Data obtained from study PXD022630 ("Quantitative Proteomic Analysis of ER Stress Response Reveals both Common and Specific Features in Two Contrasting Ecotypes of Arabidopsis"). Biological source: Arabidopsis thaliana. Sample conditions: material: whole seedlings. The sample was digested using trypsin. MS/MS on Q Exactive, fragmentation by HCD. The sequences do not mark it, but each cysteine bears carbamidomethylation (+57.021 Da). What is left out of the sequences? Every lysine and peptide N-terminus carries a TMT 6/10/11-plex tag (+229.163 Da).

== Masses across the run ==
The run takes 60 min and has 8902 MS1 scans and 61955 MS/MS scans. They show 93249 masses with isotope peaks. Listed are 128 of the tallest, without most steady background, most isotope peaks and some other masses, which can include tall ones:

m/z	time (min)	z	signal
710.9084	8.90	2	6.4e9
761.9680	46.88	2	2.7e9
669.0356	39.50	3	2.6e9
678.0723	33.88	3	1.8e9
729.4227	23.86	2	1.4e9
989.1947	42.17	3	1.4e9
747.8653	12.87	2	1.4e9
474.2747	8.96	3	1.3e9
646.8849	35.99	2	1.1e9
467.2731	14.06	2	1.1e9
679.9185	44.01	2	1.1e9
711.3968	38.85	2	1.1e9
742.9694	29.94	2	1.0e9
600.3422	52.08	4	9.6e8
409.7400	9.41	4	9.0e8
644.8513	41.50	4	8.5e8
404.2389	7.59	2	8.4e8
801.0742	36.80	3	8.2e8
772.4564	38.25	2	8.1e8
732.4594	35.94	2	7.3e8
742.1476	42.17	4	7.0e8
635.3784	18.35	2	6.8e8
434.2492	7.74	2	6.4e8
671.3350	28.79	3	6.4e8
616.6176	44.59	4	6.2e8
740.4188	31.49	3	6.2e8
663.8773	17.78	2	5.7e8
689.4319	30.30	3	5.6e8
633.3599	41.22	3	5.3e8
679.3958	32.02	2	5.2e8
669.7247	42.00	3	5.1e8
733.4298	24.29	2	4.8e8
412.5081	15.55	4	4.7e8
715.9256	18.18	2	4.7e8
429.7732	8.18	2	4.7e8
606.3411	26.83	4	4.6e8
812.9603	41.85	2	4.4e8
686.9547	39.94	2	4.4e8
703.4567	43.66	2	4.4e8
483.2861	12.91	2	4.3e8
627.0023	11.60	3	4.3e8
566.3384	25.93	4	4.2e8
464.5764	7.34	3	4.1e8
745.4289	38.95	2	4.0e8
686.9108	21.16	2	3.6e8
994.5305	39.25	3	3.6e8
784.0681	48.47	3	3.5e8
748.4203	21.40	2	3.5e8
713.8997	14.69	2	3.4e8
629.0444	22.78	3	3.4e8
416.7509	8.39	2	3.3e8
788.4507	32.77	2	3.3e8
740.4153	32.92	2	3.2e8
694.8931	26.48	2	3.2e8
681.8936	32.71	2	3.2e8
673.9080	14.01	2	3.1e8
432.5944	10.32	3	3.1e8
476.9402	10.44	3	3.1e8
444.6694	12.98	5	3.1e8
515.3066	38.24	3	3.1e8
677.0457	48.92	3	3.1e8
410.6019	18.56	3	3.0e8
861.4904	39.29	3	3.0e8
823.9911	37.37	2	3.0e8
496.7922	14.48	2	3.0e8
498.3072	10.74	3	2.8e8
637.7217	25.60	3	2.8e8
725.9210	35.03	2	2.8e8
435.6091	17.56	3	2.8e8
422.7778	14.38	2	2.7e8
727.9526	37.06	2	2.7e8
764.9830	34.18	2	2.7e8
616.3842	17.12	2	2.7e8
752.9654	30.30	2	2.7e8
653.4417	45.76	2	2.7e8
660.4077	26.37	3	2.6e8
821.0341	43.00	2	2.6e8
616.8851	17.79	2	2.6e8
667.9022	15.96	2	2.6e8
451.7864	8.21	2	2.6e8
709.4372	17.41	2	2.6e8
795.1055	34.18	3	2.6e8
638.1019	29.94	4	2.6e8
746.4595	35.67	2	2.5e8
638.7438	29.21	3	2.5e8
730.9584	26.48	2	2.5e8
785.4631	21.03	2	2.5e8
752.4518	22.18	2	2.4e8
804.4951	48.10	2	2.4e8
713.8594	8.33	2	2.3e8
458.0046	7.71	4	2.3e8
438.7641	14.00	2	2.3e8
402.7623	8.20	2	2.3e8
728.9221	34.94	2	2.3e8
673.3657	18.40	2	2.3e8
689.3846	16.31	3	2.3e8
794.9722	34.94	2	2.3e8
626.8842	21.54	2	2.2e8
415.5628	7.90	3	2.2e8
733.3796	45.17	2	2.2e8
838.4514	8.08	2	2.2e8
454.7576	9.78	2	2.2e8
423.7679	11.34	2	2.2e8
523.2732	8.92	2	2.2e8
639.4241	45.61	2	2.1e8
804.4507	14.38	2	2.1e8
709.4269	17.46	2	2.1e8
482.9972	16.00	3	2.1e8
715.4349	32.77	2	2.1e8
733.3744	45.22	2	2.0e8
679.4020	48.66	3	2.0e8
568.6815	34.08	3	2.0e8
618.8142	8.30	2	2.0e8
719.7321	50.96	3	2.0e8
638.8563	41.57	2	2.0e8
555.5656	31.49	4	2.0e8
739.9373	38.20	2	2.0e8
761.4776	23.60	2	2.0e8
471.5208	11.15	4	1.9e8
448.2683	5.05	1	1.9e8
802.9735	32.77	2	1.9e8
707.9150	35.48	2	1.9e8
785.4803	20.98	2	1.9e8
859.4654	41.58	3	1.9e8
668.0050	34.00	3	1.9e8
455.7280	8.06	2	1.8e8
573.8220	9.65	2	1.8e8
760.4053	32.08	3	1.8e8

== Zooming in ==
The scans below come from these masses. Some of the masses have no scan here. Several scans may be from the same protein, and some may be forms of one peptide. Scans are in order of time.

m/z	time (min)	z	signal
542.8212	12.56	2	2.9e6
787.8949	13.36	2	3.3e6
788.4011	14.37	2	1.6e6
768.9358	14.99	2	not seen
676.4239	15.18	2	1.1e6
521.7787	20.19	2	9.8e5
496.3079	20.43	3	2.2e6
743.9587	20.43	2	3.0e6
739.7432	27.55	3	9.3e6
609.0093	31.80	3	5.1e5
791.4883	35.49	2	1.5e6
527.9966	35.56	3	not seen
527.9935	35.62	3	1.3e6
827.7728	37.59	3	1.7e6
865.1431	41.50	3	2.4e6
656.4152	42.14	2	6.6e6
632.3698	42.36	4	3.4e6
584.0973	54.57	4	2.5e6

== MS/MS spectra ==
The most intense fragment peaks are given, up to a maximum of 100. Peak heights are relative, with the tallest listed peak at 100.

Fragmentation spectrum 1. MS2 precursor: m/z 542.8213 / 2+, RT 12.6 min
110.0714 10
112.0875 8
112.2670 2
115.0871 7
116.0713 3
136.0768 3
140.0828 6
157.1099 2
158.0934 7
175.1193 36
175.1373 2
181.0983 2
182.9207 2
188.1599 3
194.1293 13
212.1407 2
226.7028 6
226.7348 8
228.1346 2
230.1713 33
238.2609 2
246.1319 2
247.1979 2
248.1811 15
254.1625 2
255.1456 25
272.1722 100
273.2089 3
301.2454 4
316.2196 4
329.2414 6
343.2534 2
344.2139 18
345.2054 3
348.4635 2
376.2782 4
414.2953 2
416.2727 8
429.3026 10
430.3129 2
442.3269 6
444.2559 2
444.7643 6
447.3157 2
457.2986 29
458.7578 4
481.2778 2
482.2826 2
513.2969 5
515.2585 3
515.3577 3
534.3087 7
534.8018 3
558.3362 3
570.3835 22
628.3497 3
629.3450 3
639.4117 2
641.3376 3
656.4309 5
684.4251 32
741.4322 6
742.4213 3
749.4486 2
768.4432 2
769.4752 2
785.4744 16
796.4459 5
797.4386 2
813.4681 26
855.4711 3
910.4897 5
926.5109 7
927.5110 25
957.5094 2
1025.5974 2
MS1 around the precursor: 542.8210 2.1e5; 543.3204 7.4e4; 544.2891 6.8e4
Identified fragments: {"imm. R-NH3": 112.0875, "y1-H2O": 157.1099, "y1-NH3": 158.0934, "y1": 175.1193, "internal LN": 228.1346, "whole tag": 230.1713, "y2-H2O": 254.1625, "y2-NH3": 255.1456, "y2": 272.1722, "a1": 316.2196, "b1": 344.2139, "a2": 429.3026, "a2 isotope": 430.3129, "b2": 457.2986, "y4": 515.2585, "parent-NH3^2": 534.3087, "parent-NH3^2 isotope": 534.8018, "b3": 570.3835, "a4": 656.4309, "b4": 684.4251, "y6": 741.4322, "a5": 785.4744, "b5-NH3": 796.4459, "b5-NH3 isotope": 797.4386, "b5": 813.4681}
Top candidate: NLLNEPR
Certainty: highly likely
Source protein: CREG-like beta-barrel domain-containing protein (AXX17_At3g22590, A0A178VLY9)

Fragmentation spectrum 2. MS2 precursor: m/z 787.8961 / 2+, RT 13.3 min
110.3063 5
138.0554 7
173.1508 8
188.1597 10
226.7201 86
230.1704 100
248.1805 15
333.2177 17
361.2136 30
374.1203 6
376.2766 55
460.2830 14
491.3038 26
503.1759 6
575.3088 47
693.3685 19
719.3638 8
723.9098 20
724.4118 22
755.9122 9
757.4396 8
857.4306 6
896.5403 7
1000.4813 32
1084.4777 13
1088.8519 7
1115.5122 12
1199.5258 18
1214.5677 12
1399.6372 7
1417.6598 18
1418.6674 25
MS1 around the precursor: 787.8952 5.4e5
Identified fragments: {"whole tag": 230.1704, "a1": 333.2177, "b1": 361.2136, "y1": 376.2766, "b2": 460.2830, "y2": 491.3038, "b3": 575.3088, "y4": 693.3685, "b5": 719.3638, "y7": 1000.4813, "b8": 1084.4777, "y8": 1115.5122, "b9": 1199.5258, "y9": 1214.5677}
Top candidate: MVDGSYSDDK
Certainty: almost certain
Source protein: Translocase of chloroplast 33, chloroplastic (TOC33, O23680)

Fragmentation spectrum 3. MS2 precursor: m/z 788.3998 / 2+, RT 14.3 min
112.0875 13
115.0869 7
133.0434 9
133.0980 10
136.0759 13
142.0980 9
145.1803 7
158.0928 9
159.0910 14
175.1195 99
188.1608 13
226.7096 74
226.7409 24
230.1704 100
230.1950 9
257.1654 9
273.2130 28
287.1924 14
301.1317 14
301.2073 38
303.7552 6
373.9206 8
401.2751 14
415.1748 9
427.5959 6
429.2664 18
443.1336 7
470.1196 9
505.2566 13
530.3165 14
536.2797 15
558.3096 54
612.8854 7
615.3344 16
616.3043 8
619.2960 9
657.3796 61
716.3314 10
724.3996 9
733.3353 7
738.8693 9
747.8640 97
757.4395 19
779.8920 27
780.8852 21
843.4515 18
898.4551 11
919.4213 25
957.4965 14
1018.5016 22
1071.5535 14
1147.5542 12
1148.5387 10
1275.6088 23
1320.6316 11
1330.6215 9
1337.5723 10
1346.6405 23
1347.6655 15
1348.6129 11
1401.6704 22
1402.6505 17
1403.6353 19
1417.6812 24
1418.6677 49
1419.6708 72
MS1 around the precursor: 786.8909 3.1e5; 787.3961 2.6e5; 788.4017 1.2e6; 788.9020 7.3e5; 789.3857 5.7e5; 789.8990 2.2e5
Identified fragments: {"imm. R-NH3": 112.0875, "imm. C(cam)": 133.0434, "y1-NH3": 158.0928, "imm. W": 159.0910, "y1": 175.1195, "whole tag": 230.1704, "y2-NH3": 257.1654, "a1": 273.2130, "internal WN": 301.1317, "b1": 301.2073, "a2": 401.2751, "internal WNN": 415.1748, "b2": 429.2664, "y4": 505.2566, "a3": 530.3165, "b3": 558.3096, "y5": 619.2960, "b4": 657.3796, "y6-NH3": 716.3314, "y6": 733.3353, "parent-NH3^2": 779.8920, "b5": 843.4515, "y7": 919.4213, "b6": 957.4965, "y8": 1018.5016, "b7": 1071.5535, "y9": 1147.5542, "y9 isotope": 1148.5387, "y10": 1275.6088, "b10": 1401.6704, "b10 isotope": 1402.6505, "b10 2nd isotope": 1403.6353}
Top candidate: AQEVWNNCAVR
Certainty: highly likely
Source protein: Mitochondrial import inner membrane translocase subunit TIM22-1 (TIM22-1, A2RVP7) (or a close relative)

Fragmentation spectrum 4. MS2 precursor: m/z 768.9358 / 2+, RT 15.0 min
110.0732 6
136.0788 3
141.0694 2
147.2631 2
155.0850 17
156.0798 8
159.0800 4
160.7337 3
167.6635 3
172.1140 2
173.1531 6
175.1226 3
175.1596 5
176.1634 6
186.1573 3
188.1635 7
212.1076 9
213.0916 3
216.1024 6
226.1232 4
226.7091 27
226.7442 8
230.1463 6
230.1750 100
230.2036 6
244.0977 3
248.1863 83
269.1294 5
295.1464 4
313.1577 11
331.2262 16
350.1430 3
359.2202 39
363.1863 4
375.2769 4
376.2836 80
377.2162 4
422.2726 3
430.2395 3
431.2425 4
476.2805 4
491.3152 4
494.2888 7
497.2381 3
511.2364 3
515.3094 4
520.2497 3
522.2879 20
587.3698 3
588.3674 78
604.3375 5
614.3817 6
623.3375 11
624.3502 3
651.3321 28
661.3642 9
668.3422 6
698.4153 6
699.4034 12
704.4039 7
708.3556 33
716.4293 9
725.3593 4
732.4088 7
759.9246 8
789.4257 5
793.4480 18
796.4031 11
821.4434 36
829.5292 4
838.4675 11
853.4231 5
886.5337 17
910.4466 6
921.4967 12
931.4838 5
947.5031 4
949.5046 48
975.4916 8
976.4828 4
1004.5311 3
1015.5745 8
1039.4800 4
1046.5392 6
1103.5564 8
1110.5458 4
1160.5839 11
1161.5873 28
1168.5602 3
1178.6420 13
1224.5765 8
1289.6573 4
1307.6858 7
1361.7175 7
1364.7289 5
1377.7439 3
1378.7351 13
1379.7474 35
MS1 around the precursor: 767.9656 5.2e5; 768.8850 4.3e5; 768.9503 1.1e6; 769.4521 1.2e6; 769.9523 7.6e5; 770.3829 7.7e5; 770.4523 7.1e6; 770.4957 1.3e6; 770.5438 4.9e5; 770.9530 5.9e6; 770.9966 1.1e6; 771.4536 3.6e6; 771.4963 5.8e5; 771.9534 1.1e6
Identified fragments: {"imm. Y": 136.0788, "internal PD": 213.0916, "internal QP": 226.1232, "whole tag": 230.1750, "a1": 331.2262, "internal YEG": 350.1430, "b1": 359.2202, "y1": 376.2836, "y2": 491.3152, "a2": 494.2888, "b2": 522.2879, "y3": 588.3674, "a3": 623.3375, "a3 isotope": 624.3502, "b3": 651.3321, "y4-H2O": 698.4153, "y4-NH3": 699.4034, "b4": 708.3556, "y4": 716.4293, "parent-H2O^2": 759.9246, "a5": 793.4480, "b5": 821.4434, "y6": 886.5337, "a6": 921.4967, "b6-H2O": 931.4838, "b6": 949.5046, "y7": 1015.5745, "b8": 1161.5873, "y8": 1178.6420}
Top candidate: EYEGLQPDK
Certainty: almost certain
Source protein: CREG-like beta-barrel domain-containing protein (AXX17_At3g22590, A0A178VLY9)

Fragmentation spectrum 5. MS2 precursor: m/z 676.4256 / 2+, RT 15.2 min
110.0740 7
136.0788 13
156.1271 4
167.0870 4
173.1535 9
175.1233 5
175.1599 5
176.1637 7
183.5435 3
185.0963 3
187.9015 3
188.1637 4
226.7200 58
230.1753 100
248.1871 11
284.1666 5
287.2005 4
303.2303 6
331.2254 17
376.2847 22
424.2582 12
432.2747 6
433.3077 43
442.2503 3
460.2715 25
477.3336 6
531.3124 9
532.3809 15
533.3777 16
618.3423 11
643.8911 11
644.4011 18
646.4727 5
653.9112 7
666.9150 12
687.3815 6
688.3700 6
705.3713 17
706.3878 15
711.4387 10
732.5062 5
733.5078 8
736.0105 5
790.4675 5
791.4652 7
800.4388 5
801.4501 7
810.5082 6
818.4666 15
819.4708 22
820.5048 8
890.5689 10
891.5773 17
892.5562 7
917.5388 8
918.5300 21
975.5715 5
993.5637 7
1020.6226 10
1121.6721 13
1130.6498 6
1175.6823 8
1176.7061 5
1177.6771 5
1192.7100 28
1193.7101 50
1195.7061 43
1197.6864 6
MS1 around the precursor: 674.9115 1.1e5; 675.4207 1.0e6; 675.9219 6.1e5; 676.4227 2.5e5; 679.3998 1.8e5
Identified fragments: {"whole tag": 230.1753, "a1": 303.2303, "b1": 331.2254, "y1": 376.2847, "a2": 432.2747, "y2": 433.3077, "b2": 460.2715, "b3": 531.3124, "y3": 532.3809, "y3 isotope": 533.3777, "b4": 618.3423, "parent-NH3^2": 666.9150, "b5-H2O": 687.3815, "b5": 705.3713, "y5": 732.5062, "y5 isotope": 733.5078, "a6": 790.4675, "a6 isotope": 791.4652, "b6-H2O": 800.4388, "b6-H2O isotope": 801.4501, "b6": 818.4666, "b6 isotope": 819.4708, "y7": 890.5689, "y7 isotope": 891.5773, "b7": 917.5388, "b7 isotope": 918.5300}
Top candidate: TEASSLVGK with an M+2 precursor
Certainty: almost certain
Source protein: MLP-like protein 28 (MLP28, Q9SSK9)

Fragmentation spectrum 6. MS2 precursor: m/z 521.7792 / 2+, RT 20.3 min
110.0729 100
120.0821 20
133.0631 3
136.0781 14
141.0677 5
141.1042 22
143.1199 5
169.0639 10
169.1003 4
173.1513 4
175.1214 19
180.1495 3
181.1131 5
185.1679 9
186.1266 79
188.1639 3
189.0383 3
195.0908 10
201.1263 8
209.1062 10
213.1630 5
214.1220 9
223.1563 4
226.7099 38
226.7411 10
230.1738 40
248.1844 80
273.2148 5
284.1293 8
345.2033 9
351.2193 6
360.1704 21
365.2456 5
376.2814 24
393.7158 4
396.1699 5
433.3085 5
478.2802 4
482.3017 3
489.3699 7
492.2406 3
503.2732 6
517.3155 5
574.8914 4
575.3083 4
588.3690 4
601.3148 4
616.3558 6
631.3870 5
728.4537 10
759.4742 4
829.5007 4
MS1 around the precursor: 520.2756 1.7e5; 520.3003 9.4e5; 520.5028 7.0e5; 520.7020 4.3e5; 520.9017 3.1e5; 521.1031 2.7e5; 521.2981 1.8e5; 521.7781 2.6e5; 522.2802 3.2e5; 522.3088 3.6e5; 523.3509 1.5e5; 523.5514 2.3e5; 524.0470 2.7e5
Identified fragments: none
Top candidate: no peptide assigned

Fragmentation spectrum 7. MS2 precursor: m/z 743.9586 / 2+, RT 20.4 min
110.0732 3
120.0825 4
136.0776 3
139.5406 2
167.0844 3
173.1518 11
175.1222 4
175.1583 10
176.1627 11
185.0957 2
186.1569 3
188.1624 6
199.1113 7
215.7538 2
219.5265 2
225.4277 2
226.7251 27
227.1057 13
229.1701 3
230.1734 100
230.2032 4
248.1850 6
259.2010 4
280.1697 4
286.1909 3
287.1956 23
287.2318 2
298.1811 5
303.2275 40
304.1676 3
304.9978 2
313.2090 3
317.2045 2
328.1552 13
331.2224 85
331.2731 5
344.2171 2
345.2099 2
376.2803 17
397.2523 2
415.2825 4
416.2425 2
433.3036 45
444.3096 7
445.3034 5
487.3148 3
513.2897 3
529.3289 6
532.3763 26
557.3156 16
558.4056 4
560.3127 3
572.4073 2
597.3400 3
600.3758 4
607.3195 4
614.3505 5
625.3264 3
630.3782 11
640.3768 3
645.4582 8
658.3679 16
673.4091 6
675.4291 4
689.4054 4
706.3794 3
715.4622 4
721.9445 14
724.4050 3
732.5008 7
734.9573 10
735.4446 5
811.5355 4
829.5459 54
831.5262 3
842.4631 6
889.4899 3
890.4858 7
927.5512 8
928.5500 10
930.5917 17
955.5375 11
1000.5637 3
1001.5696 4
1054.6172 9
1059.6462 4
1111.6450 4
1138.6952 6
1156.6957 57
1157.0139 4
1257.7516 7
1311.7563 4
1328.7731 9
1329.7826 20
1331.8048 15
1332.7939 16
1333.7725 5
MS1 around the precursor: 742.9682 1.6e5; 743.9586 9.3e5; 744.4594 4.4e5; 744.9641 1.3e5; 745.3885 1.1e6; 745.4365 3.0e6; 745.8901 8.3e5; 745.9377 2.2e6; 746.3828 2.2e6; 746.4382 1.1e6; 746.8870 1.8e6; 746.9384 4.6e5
Identified fragments: {"internal PS-H2O": 167.0844, "internal PS": 185.0957, "internal TP": 199.1113, "internal PE": 227.1057, "whole tag": 230.1734, "internal PSL-H2O": 280.1697, "internal PSL": 298.1811, "a1": 303.2275, "internal PET": 328.1552, "b1": 331.2224, "y1": 376.2803, "internal PSLV": 397.2523, "y6^2": 415.2825, "y2": 433.3036, "a3": 529.3289, "y3": 532.3763, "b3": 557.3156, "internal PETPSL": 625.3264, "a4": 630.3782, "b4-H2O": 640.3768, "y4": 645.4582, "b4": 658.3679, "y5-NH3": 715.4622, "y5": 732.5008, "parent-H2O^2": 734.9573, "parent-NH3^2": 735.4446, "y6-H2O": 811.5355, "y6": 829.5459, "b6": 842.4631, "a7": 927.5512, "y7": 930.5917, "b7": 955.5375, "b8": 1054.6172, "y8": 1059.6462, "b9": 1111.6450, "y9-H2O": 1138.6952, "y9": 1156.6957}
Top candidate: TPETPSLVGK
Certainty: almost certain
Source protein: MLP-like protein 28 (MLP28, Q9SSK9)

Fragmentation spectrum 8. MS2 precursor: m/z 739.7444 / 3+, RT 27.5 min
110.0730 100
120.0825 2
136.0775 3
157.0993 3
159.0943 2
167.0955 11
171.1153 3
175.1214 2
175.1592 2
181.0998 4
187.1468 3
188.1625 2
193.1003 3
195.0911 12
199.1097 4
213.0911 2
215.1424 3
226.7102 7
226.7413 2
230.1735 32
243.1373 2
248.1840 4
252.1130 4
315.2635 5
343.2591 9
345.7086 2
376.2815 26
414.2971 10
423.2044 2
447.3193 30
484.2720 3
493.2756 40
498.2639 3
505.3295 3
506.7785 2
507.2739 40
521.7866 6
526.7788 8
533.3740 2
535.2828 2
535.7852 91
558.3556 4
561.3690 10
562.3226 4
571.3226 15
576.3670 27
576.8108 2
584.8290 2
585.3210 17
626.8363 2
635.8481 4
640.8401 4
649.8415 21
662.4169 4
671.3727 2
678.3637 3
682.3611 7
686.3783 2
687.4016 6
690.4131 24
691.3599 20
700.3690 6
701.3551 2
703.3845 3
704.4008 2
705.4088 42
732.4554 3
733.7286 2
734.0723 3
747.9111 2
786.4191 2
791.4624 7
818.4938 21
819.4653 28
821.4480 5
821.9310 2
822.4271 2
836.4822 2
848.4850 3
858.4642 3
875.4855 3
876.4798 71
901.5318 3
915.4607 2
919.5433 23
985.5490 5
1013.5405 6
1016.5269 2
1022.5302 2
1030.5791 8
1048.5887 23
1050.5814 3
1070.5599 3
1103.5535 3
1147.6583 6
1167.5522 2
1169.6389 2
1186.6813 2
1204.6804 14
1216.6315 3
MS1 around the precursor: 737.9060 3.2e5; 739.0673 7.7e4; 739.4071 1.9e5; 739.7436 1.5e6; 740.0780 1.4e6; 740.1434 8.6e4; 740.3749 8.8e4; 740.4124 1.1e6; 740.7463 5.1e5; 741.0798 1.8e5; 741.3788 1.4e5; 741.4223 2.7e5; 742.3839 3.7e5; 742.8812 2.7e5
Identified fragments: {"imm. H": 110.0730, "imm. F": 120.0825, "internal GV": 157.0993, "internal GH-CO": 167.0955, "internal TL-CO": 187.1468, "internal GH": 195.0911, "internal TL": 215.1424, "whole tag": 230.1735, "internal LE": 243.1373, "internal GHG": 252.1130, "a1": 315.2635, "b1": 343.2591, "y1": 376.2815, "b2": 414.2971, "internal HGVE": 423.2044, "y2": 447.3193, "b7-H2O^2": 498.2639, "b7^2": 507.2739, "b8-H2O^2": 526.7788, "a3": 533.3740, "b8^2": 535.7852, "y3-H2O": 558.3556, "b3": 561.3690, "y3": 576.3670, "b9^2": 585.3210, "b10-H2O^2": 640.8401, "b10^2": 649.8415, "a4": 662.4169, "y10^2": 671.3727, "y4-H2O": 687.4016, "b4": 690.4131, "b11-H2O^2": 691.3599, "b11^2": 700.3690, "y4": 705.4088, "parent-NH3^3": 734.0723, "b12-H2O^2": 747.9111, "a5": 791.4624, "y5": 818.4938, "b5": 819.4653, "a6": 848.4850, "b6-H2O": 858.4642, "b6": 876.4798, "y6-H2O": 901.5318, "y6": 919.5433, "a7": 985.5490, "b7": 1013.5405, "y7-H2O": 1030.5791, "y7": 1048.5887, "b8": 1070.5599, "y8": 1147.6583, "b9": 1169.6389, "y9": 1204.6804}
Top candidate: LAFEEGHGVETLEEAK
Certainty: almost certain
Source protein: CREG-like beta-barrel domain-containing protein (AXX17_At3g22590, A0A178VLY9)

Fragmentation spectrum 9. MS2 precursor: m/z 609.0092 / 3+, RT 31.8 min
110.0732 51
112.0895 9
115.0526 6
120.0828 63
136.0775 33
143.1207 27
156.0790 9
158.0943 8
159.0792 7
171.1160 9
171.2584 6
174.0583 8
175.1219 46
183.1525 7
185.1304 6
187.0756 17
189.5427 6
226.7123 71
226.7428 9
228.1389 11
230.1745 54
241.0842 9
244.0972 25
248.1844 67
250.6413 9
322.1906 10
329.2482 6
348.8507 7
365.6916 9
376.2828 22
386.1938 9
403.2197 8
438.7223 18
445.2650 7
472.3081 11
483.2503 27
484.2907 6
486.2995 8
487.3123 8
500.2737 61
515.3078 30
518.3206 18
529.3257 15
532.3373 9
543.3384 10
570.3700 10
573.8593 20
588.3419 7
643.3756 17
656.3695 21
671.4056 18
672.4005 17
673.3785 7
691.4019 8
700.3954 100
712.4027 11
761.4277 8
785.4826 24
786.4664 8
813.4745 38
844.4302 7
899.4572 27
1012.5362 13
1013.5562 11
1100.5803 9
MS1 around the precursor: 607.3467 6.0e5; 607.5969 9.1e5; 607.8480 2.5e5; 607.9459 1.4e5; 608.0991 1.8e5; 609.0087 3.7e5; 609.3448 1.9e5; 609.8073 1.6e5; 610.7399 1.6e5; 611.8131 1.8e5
Identified fragments: {"imm. R-NH3": 112.0895, "y1-NH3": 158.0943, "y1": 175.1219, "internal LGG": 228.1389, "whole tag": 230.1745, "internal GGE": 244.0972, "y4^2": 250.6413, "y3-NH3": 386.1938, "y3": 403.2197, "y4-NH3": 483.2503, "a3": 487.3123, "y4": 500.2737, "b3": 515.3078, "b4": 643.3756, "y6": 656.3695, "a5": 672.4005, "b5": 700.3954, "a6": 785.4826, "b6": 813.4745, "y9": 899.4572, "y10": 1012.5362, "y10 isotope": 1013.5562}
Top candidate: GLDQGILGGEGVPPMR
Certainty: almost certain
Source protein: Photosynthetic NDH subunit of lumenal location 4, chloroplastic (PNSL4, Q9SCY3)

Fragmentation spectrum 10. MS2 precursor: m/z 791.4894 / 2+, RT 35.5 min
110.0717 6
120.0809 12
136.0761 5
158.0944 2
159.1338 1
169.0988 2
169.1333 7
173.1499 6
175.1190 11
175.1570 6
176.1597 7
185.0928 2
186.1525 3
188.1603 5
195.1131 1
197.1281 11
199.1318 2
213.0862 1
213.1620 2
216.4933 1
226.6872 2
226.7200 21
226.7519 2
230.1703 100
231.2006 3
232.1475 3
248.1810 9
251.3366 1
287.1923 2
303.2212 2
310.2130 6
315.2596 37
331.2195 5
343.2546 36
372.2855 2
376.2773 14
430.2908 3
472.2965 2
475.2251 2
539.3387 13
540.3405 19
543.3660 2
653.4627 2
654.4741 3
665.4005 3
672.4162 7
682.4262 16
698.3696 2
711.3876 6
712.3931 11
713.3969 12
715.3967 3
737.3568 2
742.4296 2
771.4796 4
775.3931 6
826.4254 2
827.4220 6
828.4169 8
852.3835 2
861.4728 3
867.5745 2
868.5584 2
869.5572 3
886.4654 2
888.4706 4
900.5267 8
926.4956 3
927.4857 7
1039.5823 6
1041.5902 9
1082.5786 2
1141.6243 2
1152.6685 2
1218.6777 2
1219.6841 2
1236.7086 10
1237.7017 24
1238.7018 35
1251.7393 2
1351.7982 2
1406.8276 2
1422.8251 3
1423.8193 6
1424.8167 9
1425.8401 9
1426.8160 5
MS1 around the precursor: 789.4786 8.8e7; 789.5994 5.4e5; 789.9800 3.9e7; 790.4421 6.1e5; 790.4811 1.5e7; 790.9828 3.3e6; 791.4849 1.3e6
Identified fragments: {"y1-NH3": 158.0944, "y1": 175.1190, "whole tag": 230.1703, "a1": 303.2212, "b1": 331.2195, "b2": 430.2908, "b3": 543.3660, "y6-NH3": 665.4005, "b4": 672.4162, "y6": 682.4262, "b5": 771.4796, "b6": 900.5267, "y9": 1039.5823, "y10": 1152.6685, "y11": 1251.7393}
Top candidate: TVIEVEPPSLLR
Certainty: highly likely
Source protein: Transmembrane protein (C24_LOCUS18253, A0A5S9XT29)

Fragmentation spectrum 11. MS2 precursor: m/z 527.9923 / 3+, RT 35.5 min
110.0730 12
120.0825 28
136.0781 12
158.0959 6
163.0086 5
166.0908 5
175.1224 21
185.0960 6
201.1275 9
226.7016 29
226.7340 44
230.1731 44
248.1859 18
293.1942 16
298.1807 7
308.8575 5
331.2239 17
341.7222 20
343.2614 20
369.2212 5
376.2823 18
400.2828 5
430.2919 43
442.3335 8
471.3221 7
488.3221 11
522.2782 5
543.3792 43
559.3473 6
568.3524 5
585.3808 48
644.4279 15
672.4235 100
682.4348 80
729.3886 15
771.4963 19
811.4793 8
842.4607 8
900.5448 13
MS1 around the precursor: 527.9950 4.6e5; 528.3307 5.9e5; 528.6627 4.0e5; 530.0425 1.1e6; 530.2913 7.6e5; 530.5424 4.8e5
Same neutral mass as scan 10, at another charge and at about the same time. Shared peaks include that scan's b1, b2, b3, b4, b5, b6, y1 and y6.
Identified fragments: {"y1-NH3": 158.0959, "y1": 175.1224, "internal PS": 185.0960, "internal SL": 201.1275, "whole tag": 230.1731, "y5^2": 293.1942, "internal PSL": 298.1807, "b1": 331.2239, "y6^2": 341.7222, "b2": 430.2919, "y4": 488.3221, "b3": 543.3792, "y5-NH3": 568.3524, "y5": 585.3808, "a4": 644.4279, "b4": 672.4235, "y6": 682.4348, "b5": 771.4963, "y7": 811.4793, "b6": 900.5448}
Top candidate: TVIEVEPPSLLR
Certainty: almost certain
Source protein: Transmembrane protein (C24_LOCUS18253, A0A5S9XT29)

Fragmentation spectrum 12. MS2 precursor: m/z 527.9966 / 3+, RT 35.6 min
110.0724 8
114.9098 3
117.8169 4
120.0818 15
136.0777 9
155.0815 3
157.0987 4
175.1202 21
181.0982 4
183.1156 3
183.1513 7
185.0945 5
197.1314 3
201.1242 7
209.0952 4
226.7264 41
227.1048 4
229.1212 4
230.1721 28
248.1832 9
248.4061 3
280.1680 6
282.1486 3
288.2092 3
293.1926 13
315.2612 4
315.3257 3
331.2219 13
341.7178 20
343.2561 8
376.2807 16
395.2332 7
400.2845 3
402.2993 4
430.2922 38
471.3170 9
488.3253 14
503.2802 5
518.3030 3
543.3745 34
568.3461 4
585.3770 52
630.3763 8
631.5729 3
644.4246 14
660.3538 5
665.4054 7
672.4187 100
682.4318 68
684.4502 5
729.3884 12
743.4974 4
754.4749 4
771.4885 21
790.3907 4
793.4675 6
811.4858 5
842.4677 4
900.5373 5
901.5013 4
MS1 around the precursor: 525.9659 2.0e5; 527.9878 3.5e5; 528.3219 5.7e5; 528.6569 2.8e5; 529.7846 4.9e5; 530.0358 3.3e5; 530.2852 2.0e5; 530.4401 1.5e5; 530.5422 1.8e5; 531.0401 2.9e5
Same neutral mass as scan 10, in a different charge state and at about the same time. The peaks in common include scan 10's b1, b2, b3, b4, b5, b6, y1 and y6.
Identified fragments: {"internal PS-CO": 157.0987, "y1": 175.1202, "internal SL-H2O": 183.1156, "internal PS": 185.0945, "internal SL": 201.1242, "internal EP-H2O": 209.0952, "internal EP": 227.1048, "internal EV": 229.1212, "whole tag": 230.1721, "internal PPS": 282.1486, "y2": 288.2092, "y5^2": 293.1926, "b1": 331.2219, "y6^2": 341.7178, "internal PPSL": 395.2332, "a2": 402.2993, "b2": 430.2922, "y4": 488.3253, "b3": 543.3745, "y5-NH3": 568.3461, "y5": 585.3770, "a4": 644.4246, "y6-NH3": 665.4054, "b4": 672.4187, "y6": 682.4318, "a5": 743.4974, "b5": 771.4885, "y7-H2O": 793.4675, "y7": 811.4858, "b6": 900.5373}
Top candidate: TVIEVEPPSLLR
Certainty: almost certain
Source protein: Transmembrane protein (C24_LOCUS18253, A0A5S9XT29)

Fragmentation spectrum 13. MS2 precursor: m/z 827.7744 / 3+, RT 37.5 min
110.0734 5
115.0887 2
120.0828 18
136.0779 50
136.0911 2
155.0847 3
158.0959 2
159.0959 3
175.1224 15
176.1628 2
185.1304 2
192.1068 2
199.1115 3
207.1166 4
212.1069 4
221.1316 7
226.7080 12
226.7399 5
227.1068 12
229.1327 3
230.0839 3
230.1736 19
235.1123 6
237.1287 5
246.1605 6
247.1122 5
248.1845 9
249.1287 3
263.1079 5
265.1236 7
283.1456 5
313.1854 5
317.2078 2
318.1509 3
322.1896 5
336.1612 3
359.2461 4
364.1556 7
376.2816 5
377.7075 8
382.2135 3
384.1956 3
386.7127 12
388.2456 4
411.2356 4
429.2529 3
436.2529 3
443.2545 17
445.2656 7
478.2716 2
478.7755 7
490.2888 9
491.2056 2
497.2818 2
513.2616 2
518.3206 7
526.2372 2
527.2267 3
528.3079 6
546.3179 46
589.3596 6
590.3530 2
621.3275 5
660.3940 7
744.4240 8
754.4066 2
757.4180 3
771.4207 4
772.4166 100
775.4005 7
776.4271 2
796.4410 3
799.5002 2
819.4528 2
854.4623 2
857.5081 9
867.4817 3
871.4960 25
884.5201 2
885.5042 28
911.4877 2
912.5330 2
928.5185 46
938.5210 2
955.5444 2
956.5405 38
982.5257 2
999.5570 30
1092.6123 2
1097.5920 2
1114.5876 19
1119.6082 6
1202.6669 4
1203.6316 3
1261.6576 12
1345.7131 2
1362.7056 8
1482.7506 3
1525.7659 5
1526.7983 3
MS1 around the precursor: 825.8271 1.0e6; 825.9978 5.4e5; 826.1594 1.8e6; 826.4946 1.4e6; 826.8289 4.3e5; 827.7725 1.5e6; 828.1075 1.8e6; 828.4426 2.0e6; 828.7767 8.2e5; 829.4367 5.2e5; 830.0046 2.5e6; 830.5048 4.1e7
Identified fragments: {"imm. F": 120.0828, "imm. Y": 136.0779, "internal GP": 155.0847, "y1-NH3": 158.0959, "y1": 175.1224, "internal IA": 185.1304, "internal TP": 199.1115, "internal AY-CO": 207.1166, "internal PN": 212.1069, "internal TF-CO": 221.1316, "internal PE": 227.1068, "y2-NH3": 229.1327, "whole tag": 230.1736, "internal AY": 235.1123, "internal YT-CO": 237.1287, "y2": 246.1605, "internal YT-H2O": 247.1122, "internal TF": 249.1287, "internal FD": 263.1079, "internal YT": 265.1236, "internal PNA": 283.1456, "b1": 317.2078, "internal AYT-H2O": 318.1509, "y6-NH3^2": 322.1896, "internal AYT": 336.1612, "y3": 359.2461, "internal TFD": 364.1556, "internal PNAV": 382.2135, "b2": 388.2456, "internal PEIA": 411.2356, "y8^2": 436.2529, "b3": 445.2656, "y4": 490.2888, "internal PNAVM": 513.2616, "a4": 518.3206, "internal YTFD": 527.2267, "b4-H2O": 528.3079, "b4": 546.3179, "y5": 589.3596, "y5 isotope": 590.3530, "y6": 660.3940, "a6": 744.4240, "b6-H2O": 754.4066, "y7-NH3": 757.4180, "b6": 772.4166, "y8-NH3": 854.4623, "a7": 857.5081, "y8": 871.4960, "b7": 885.5042, "y9-NH3": 911.4877, "y9": 928.5185, "b8": 956.5405, "y10-NH3": 982.5257, "y10": 999.5570, "y11": 1114.5876, "b9": 1119.6082, "y12": 1261.6576, "y13": 1362.7056, "b12": 1482.7506, "y14": 1525.7659}
Top candidate: SAGTPEIAYTFDAGPNAVMIAR
Certainty: almost certain
Source protein: Diphosphomevalonate decarboxylase MVD1, peroxisomal (MVD1, O23722)

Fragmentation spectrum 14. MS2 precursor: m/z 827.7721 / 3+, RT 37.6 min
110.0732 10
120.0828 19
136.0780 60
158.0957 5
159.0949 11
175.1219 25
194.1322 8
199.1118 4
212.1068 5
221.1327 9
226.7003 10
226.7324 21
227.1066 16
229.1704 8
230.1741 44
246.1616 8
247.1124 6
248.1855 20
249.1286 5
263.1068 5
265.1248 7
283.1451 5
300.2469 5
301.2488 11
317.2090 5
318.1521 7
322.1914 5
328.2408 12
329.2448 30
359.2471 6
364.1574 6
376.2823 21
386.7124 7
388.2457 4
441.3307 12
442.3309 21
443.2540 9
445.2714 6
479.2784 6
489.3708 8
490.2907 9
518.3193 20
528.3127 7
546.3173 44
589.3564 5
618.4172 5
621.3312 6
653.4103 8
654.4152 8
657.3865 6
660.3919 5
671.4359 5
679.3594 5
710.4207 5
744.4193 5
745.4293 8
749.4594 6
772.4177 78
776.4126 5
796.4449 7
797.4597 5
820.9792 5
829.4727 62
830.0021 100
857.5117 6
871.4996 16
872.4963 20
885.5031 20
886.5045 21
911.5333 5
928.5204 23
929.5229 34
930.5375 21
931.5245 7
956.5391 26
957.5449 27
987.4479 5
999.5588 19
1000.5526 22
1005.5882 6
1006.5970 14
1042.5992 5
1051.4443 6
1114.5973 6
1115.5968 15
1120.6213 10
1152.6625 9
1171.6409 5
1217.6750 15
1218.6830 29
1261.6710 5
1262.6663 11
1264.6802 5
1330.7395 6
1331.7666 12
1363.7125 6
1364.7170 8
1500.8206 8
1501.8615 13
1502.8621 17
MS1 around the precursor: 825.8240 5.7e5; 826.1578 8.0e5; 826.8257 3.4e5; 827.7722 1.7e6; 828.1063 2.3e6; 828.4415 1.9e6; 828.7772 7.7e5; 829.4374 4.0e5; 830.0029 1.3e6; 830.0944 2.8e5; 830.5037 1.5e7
Same precursor as scan 13 and at about the same time. The peaks in common include that scan's y4, y5, y6, y8, y9, y10, y11 and y12.
Identified fragments: {"imm. F": 120.0828, "imm. Y": 136.0780, "y1-NH3": 158.0957, "y1": 175.1219, "whole tag": 230.1741, "y2": 246.1616, "internal PNA": 283.1451, "b1": 317.2090, "y6-NH3^2": 322.1914, "y3": 359.2471, "internal TFD": 364.1574, "b2": 388.2457, "b3": 445.2714, "y4": 490.2907, "a4": 518.3193, "b4-H2O": 528.3127, "b4": 546.3173, "y5": 589.3564, "y6": 660.3919, "a6": 744.4193, "b6": 772.4177, "a7": 857.5117, "y8": 871.4996, "b7": 885.5031, "b7 isotope": 886.5045, "y9": 928.5204, "b8": 956.5391, "b8 isotope": 957.5449, "y10": 999.5588, "y10 isotope": 1000.5526, "y11": 1114.5973, "y12": 1261.6710}
Top candidate: SAGTPEIAYTFDAGPNAVMIAR
Certainty: almost certain
Source protein: Diphosphomevalonate decarboxylase MVD1, peroxisomal (MVD1, O23722)

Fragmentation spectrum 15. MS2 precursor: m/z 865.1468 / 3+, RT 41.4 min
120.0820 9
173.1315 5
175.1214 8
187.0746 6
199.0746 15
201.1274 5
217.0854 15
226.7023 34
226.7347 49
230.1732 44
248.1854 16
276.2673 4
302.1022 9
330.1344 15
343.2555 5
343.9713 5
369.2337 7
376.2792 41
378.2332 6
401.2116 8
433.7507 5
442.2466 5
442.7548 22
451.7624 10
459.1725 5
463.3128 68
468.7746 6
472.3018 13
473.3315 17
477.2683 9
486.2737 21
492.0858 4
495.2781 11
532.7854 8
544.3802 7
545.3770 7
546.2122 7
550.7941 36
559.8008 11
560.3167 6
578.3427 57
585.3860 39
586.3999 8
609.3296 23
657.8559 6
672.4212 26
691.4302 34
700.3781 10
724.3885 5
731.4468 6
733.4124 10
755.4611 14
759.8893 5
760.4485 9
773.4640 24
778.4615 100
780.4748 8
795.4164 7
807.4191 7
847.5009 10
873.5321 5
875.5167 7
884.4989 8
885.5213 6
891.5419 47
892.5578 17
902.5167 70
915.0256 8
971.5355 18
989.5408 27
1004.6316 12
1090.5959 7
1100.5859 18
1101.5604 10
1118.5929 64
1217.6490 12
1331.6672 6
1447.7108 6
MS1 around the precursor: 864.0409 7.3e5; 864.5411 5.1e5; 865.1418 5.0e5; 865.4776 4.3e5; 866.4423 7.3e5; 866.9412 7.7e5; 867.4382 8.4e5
Identified fragments: {"internal LS-CO": 173.1315, "internal DA": 187.0746, "internal ES-H2O": 199.0746, "internal LS": 201.1274, "internal ES": 217.0854, "whole tag": 230.1732, "internal DDA": 302.1022, "internal VDD": 330.1344, "y1": 376.2792, "internal EVDD": 459.1725, "y2": 463.3128, "b2": 472.3018, "y3": 578.3427, "b3": 585.3860, "b4": 672.4212, "y4": 691.4302, "b5-H2O": 755.4611, "y5-H2O": 760.4485, "b5": 773.4640, "y5": 778.4615, "y6-H2O": 873.5321, "b6-H2O": 884.4989, "y6": 891.5419, "y6 isotope": 892.5578, "b6": 902.5167, "b7-H2O": 971.5355, "b7": 989.5408, "y7": 1004.6316, "a8": 1090.5959, "b8-H2O": 1100.5859, "b8": 1118.5929, "b9": 1217.6490, "b11": 1447.7108}
Top candidate: ELLSTESEVDDAALISIDSK
Certainty: almost certain
Source protein: CREG-like beta-barrel domain-containing protein (AXX17_At3g22590, A0A178VLY9)

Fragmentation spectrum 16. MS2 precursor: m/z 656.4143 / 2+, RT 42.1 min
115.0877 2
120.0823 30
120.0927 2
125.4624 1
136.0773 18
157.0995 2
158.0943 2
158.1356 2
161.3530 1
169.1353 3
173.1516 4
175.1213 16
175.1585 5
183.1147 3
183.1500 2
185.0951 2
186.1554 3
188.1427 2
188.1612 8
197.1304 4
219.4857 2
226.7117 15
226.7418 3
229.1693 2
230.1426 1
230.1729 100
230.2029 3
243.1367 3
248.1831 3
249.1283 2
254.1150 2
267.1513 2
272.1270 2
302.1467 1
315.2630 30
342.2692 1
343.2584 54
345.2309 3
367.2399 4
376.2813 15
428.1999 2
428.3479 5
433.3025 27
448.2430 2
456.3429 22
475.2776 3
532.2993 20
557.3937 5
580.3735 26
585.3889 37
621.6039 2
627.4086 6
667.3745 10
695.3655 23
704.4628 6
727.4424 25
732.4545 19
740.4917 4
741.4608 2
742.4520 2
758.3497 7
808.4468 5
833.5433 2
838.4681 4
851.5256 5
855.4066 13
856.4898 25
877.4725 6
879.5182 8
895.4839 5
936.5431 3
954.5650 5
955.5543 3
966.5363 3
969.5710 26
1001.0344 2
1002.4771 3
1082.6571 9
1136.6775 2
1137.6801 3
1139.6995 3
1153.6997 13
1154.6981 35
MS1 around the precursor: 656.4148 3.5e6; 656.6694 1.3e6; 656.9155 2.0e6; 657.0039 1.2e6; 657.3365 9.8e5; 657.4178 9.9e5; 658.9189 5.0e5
Identified fragments: {"imm. F": 120.0823, "whole tag": 230.1729, "internal IE": 243.1367, "a1": 315.2630, "b1": 343.2584, "y1": 376.2813, "a2": 428.3479, "y2": 433.3025, "b2": 456.3429, "a3": 557.3937, "y3": 580.3735, "b3": 585.3889, "a4": 704.4628, "y4": 727.4424, "b4": 732.4545, "y5-H2O": 838.4681, "a5": 851.5256, "y5": 856.4898, "b5": 879.5182, "b6": 936.5431, "y6": 969.5710}
Top candidate: LIEFFGK
Certainty: almost certain
Source protein: Translocase of chloroplast 33, chloroplastic (TOC33, O23680)
Likely co-fragmented peptide: SGTGYLSAFPSSFFDR (3+), giving y1 175.1213, b3 475.2776, b4 532.2993, b5 695.3655, y6 758.3497, b6 808.4468, y7 855.4066, b7 895.4839, y8 1002.4771

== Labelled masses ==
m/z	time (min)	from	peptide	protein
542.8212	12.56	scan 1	NLLNEPR	CREG-like beta-barrel domain-containing protein (A0A178VLY9)
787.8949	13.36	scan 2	MVDGSYSDDK	TOC33
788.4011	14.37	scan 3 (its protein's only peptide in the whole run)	AQEVWNNCAVR	TIM22-1 (or a close relative) (rests on one peptide)
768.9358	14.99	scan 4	EYEGLQPDK	CREG-like beta-barrel domain-containing protein (A0A178VLY9)
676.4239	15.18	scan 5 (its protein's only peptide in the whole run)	TEASSLVGK with an M+2 precursor	MLP28 (rests on one peptide)
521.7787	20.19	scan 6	unknown	-
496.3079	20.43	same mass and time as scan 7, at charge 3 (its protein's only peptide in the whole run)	TPETPSLVGK	MLP28 (rests on one peptide)
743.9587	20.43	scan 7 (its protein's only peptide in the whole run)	TPETPSLVGK	MLP28 (rests on one peptide)
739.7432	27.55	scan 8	LAFEEGHGVETLEEAK	CREG-like beta-barrel domain-containing protein (A0A178VLY9)
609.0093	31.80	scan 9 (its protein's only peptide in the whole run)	GLDQGILGGEGVPPMR	PNSL4 (rests on one peptide)
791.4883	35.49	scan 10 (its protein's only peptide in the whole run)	TVIEVEPPSLLR	Transmembrane protein (A0A5S9XT29) (rests on one peptide)
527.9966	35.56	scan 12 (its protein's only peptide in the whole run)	TVIEVEPPSLLR	Transmembrane protein (A0A5S9XT29) (rests on one peptide)
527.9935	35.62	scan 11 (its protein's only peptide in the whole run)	TVIEVEPPSLLR	Transmembrane protein (A0A5S9XT29) (rests on one peptide)
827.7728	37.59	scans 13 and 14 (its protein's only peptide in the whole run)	SAGTPEIAYTFDAGPNAVMIAR	MVD1 (rests on one peptide)
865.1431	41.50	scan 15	ELLSTESEVDDAALISIDSK	CREG-like beta-barrel domain-containing protein (A0A178VLY9)
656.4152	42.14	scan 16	LIEFFGK	TOC33
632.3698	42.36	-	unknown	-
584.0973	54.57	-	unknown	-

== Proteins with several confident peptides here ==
- Scans 1, 4, 8 and 15: 4 peptides of CREG-like beta-barrel domain-containing protein (AXX17_At3g22590, A0A178VLY9). These scans cover residues 215-221, 302-310, 333-352 and 369-384 of its 400 residues.
- Scans 2 and 16: 2 peptides of Translocase of chloroplast 33, chloroplastic (TOC33, O23680). These scans cover residues 22-28 and 254-263 of its 297 residues.
- Scans 5 and 7: 2 peptides of MLP-like protein 28 (MLP28, Q9SSK9). These scans cover residues 17-25 and 178-187 of its 335 residues.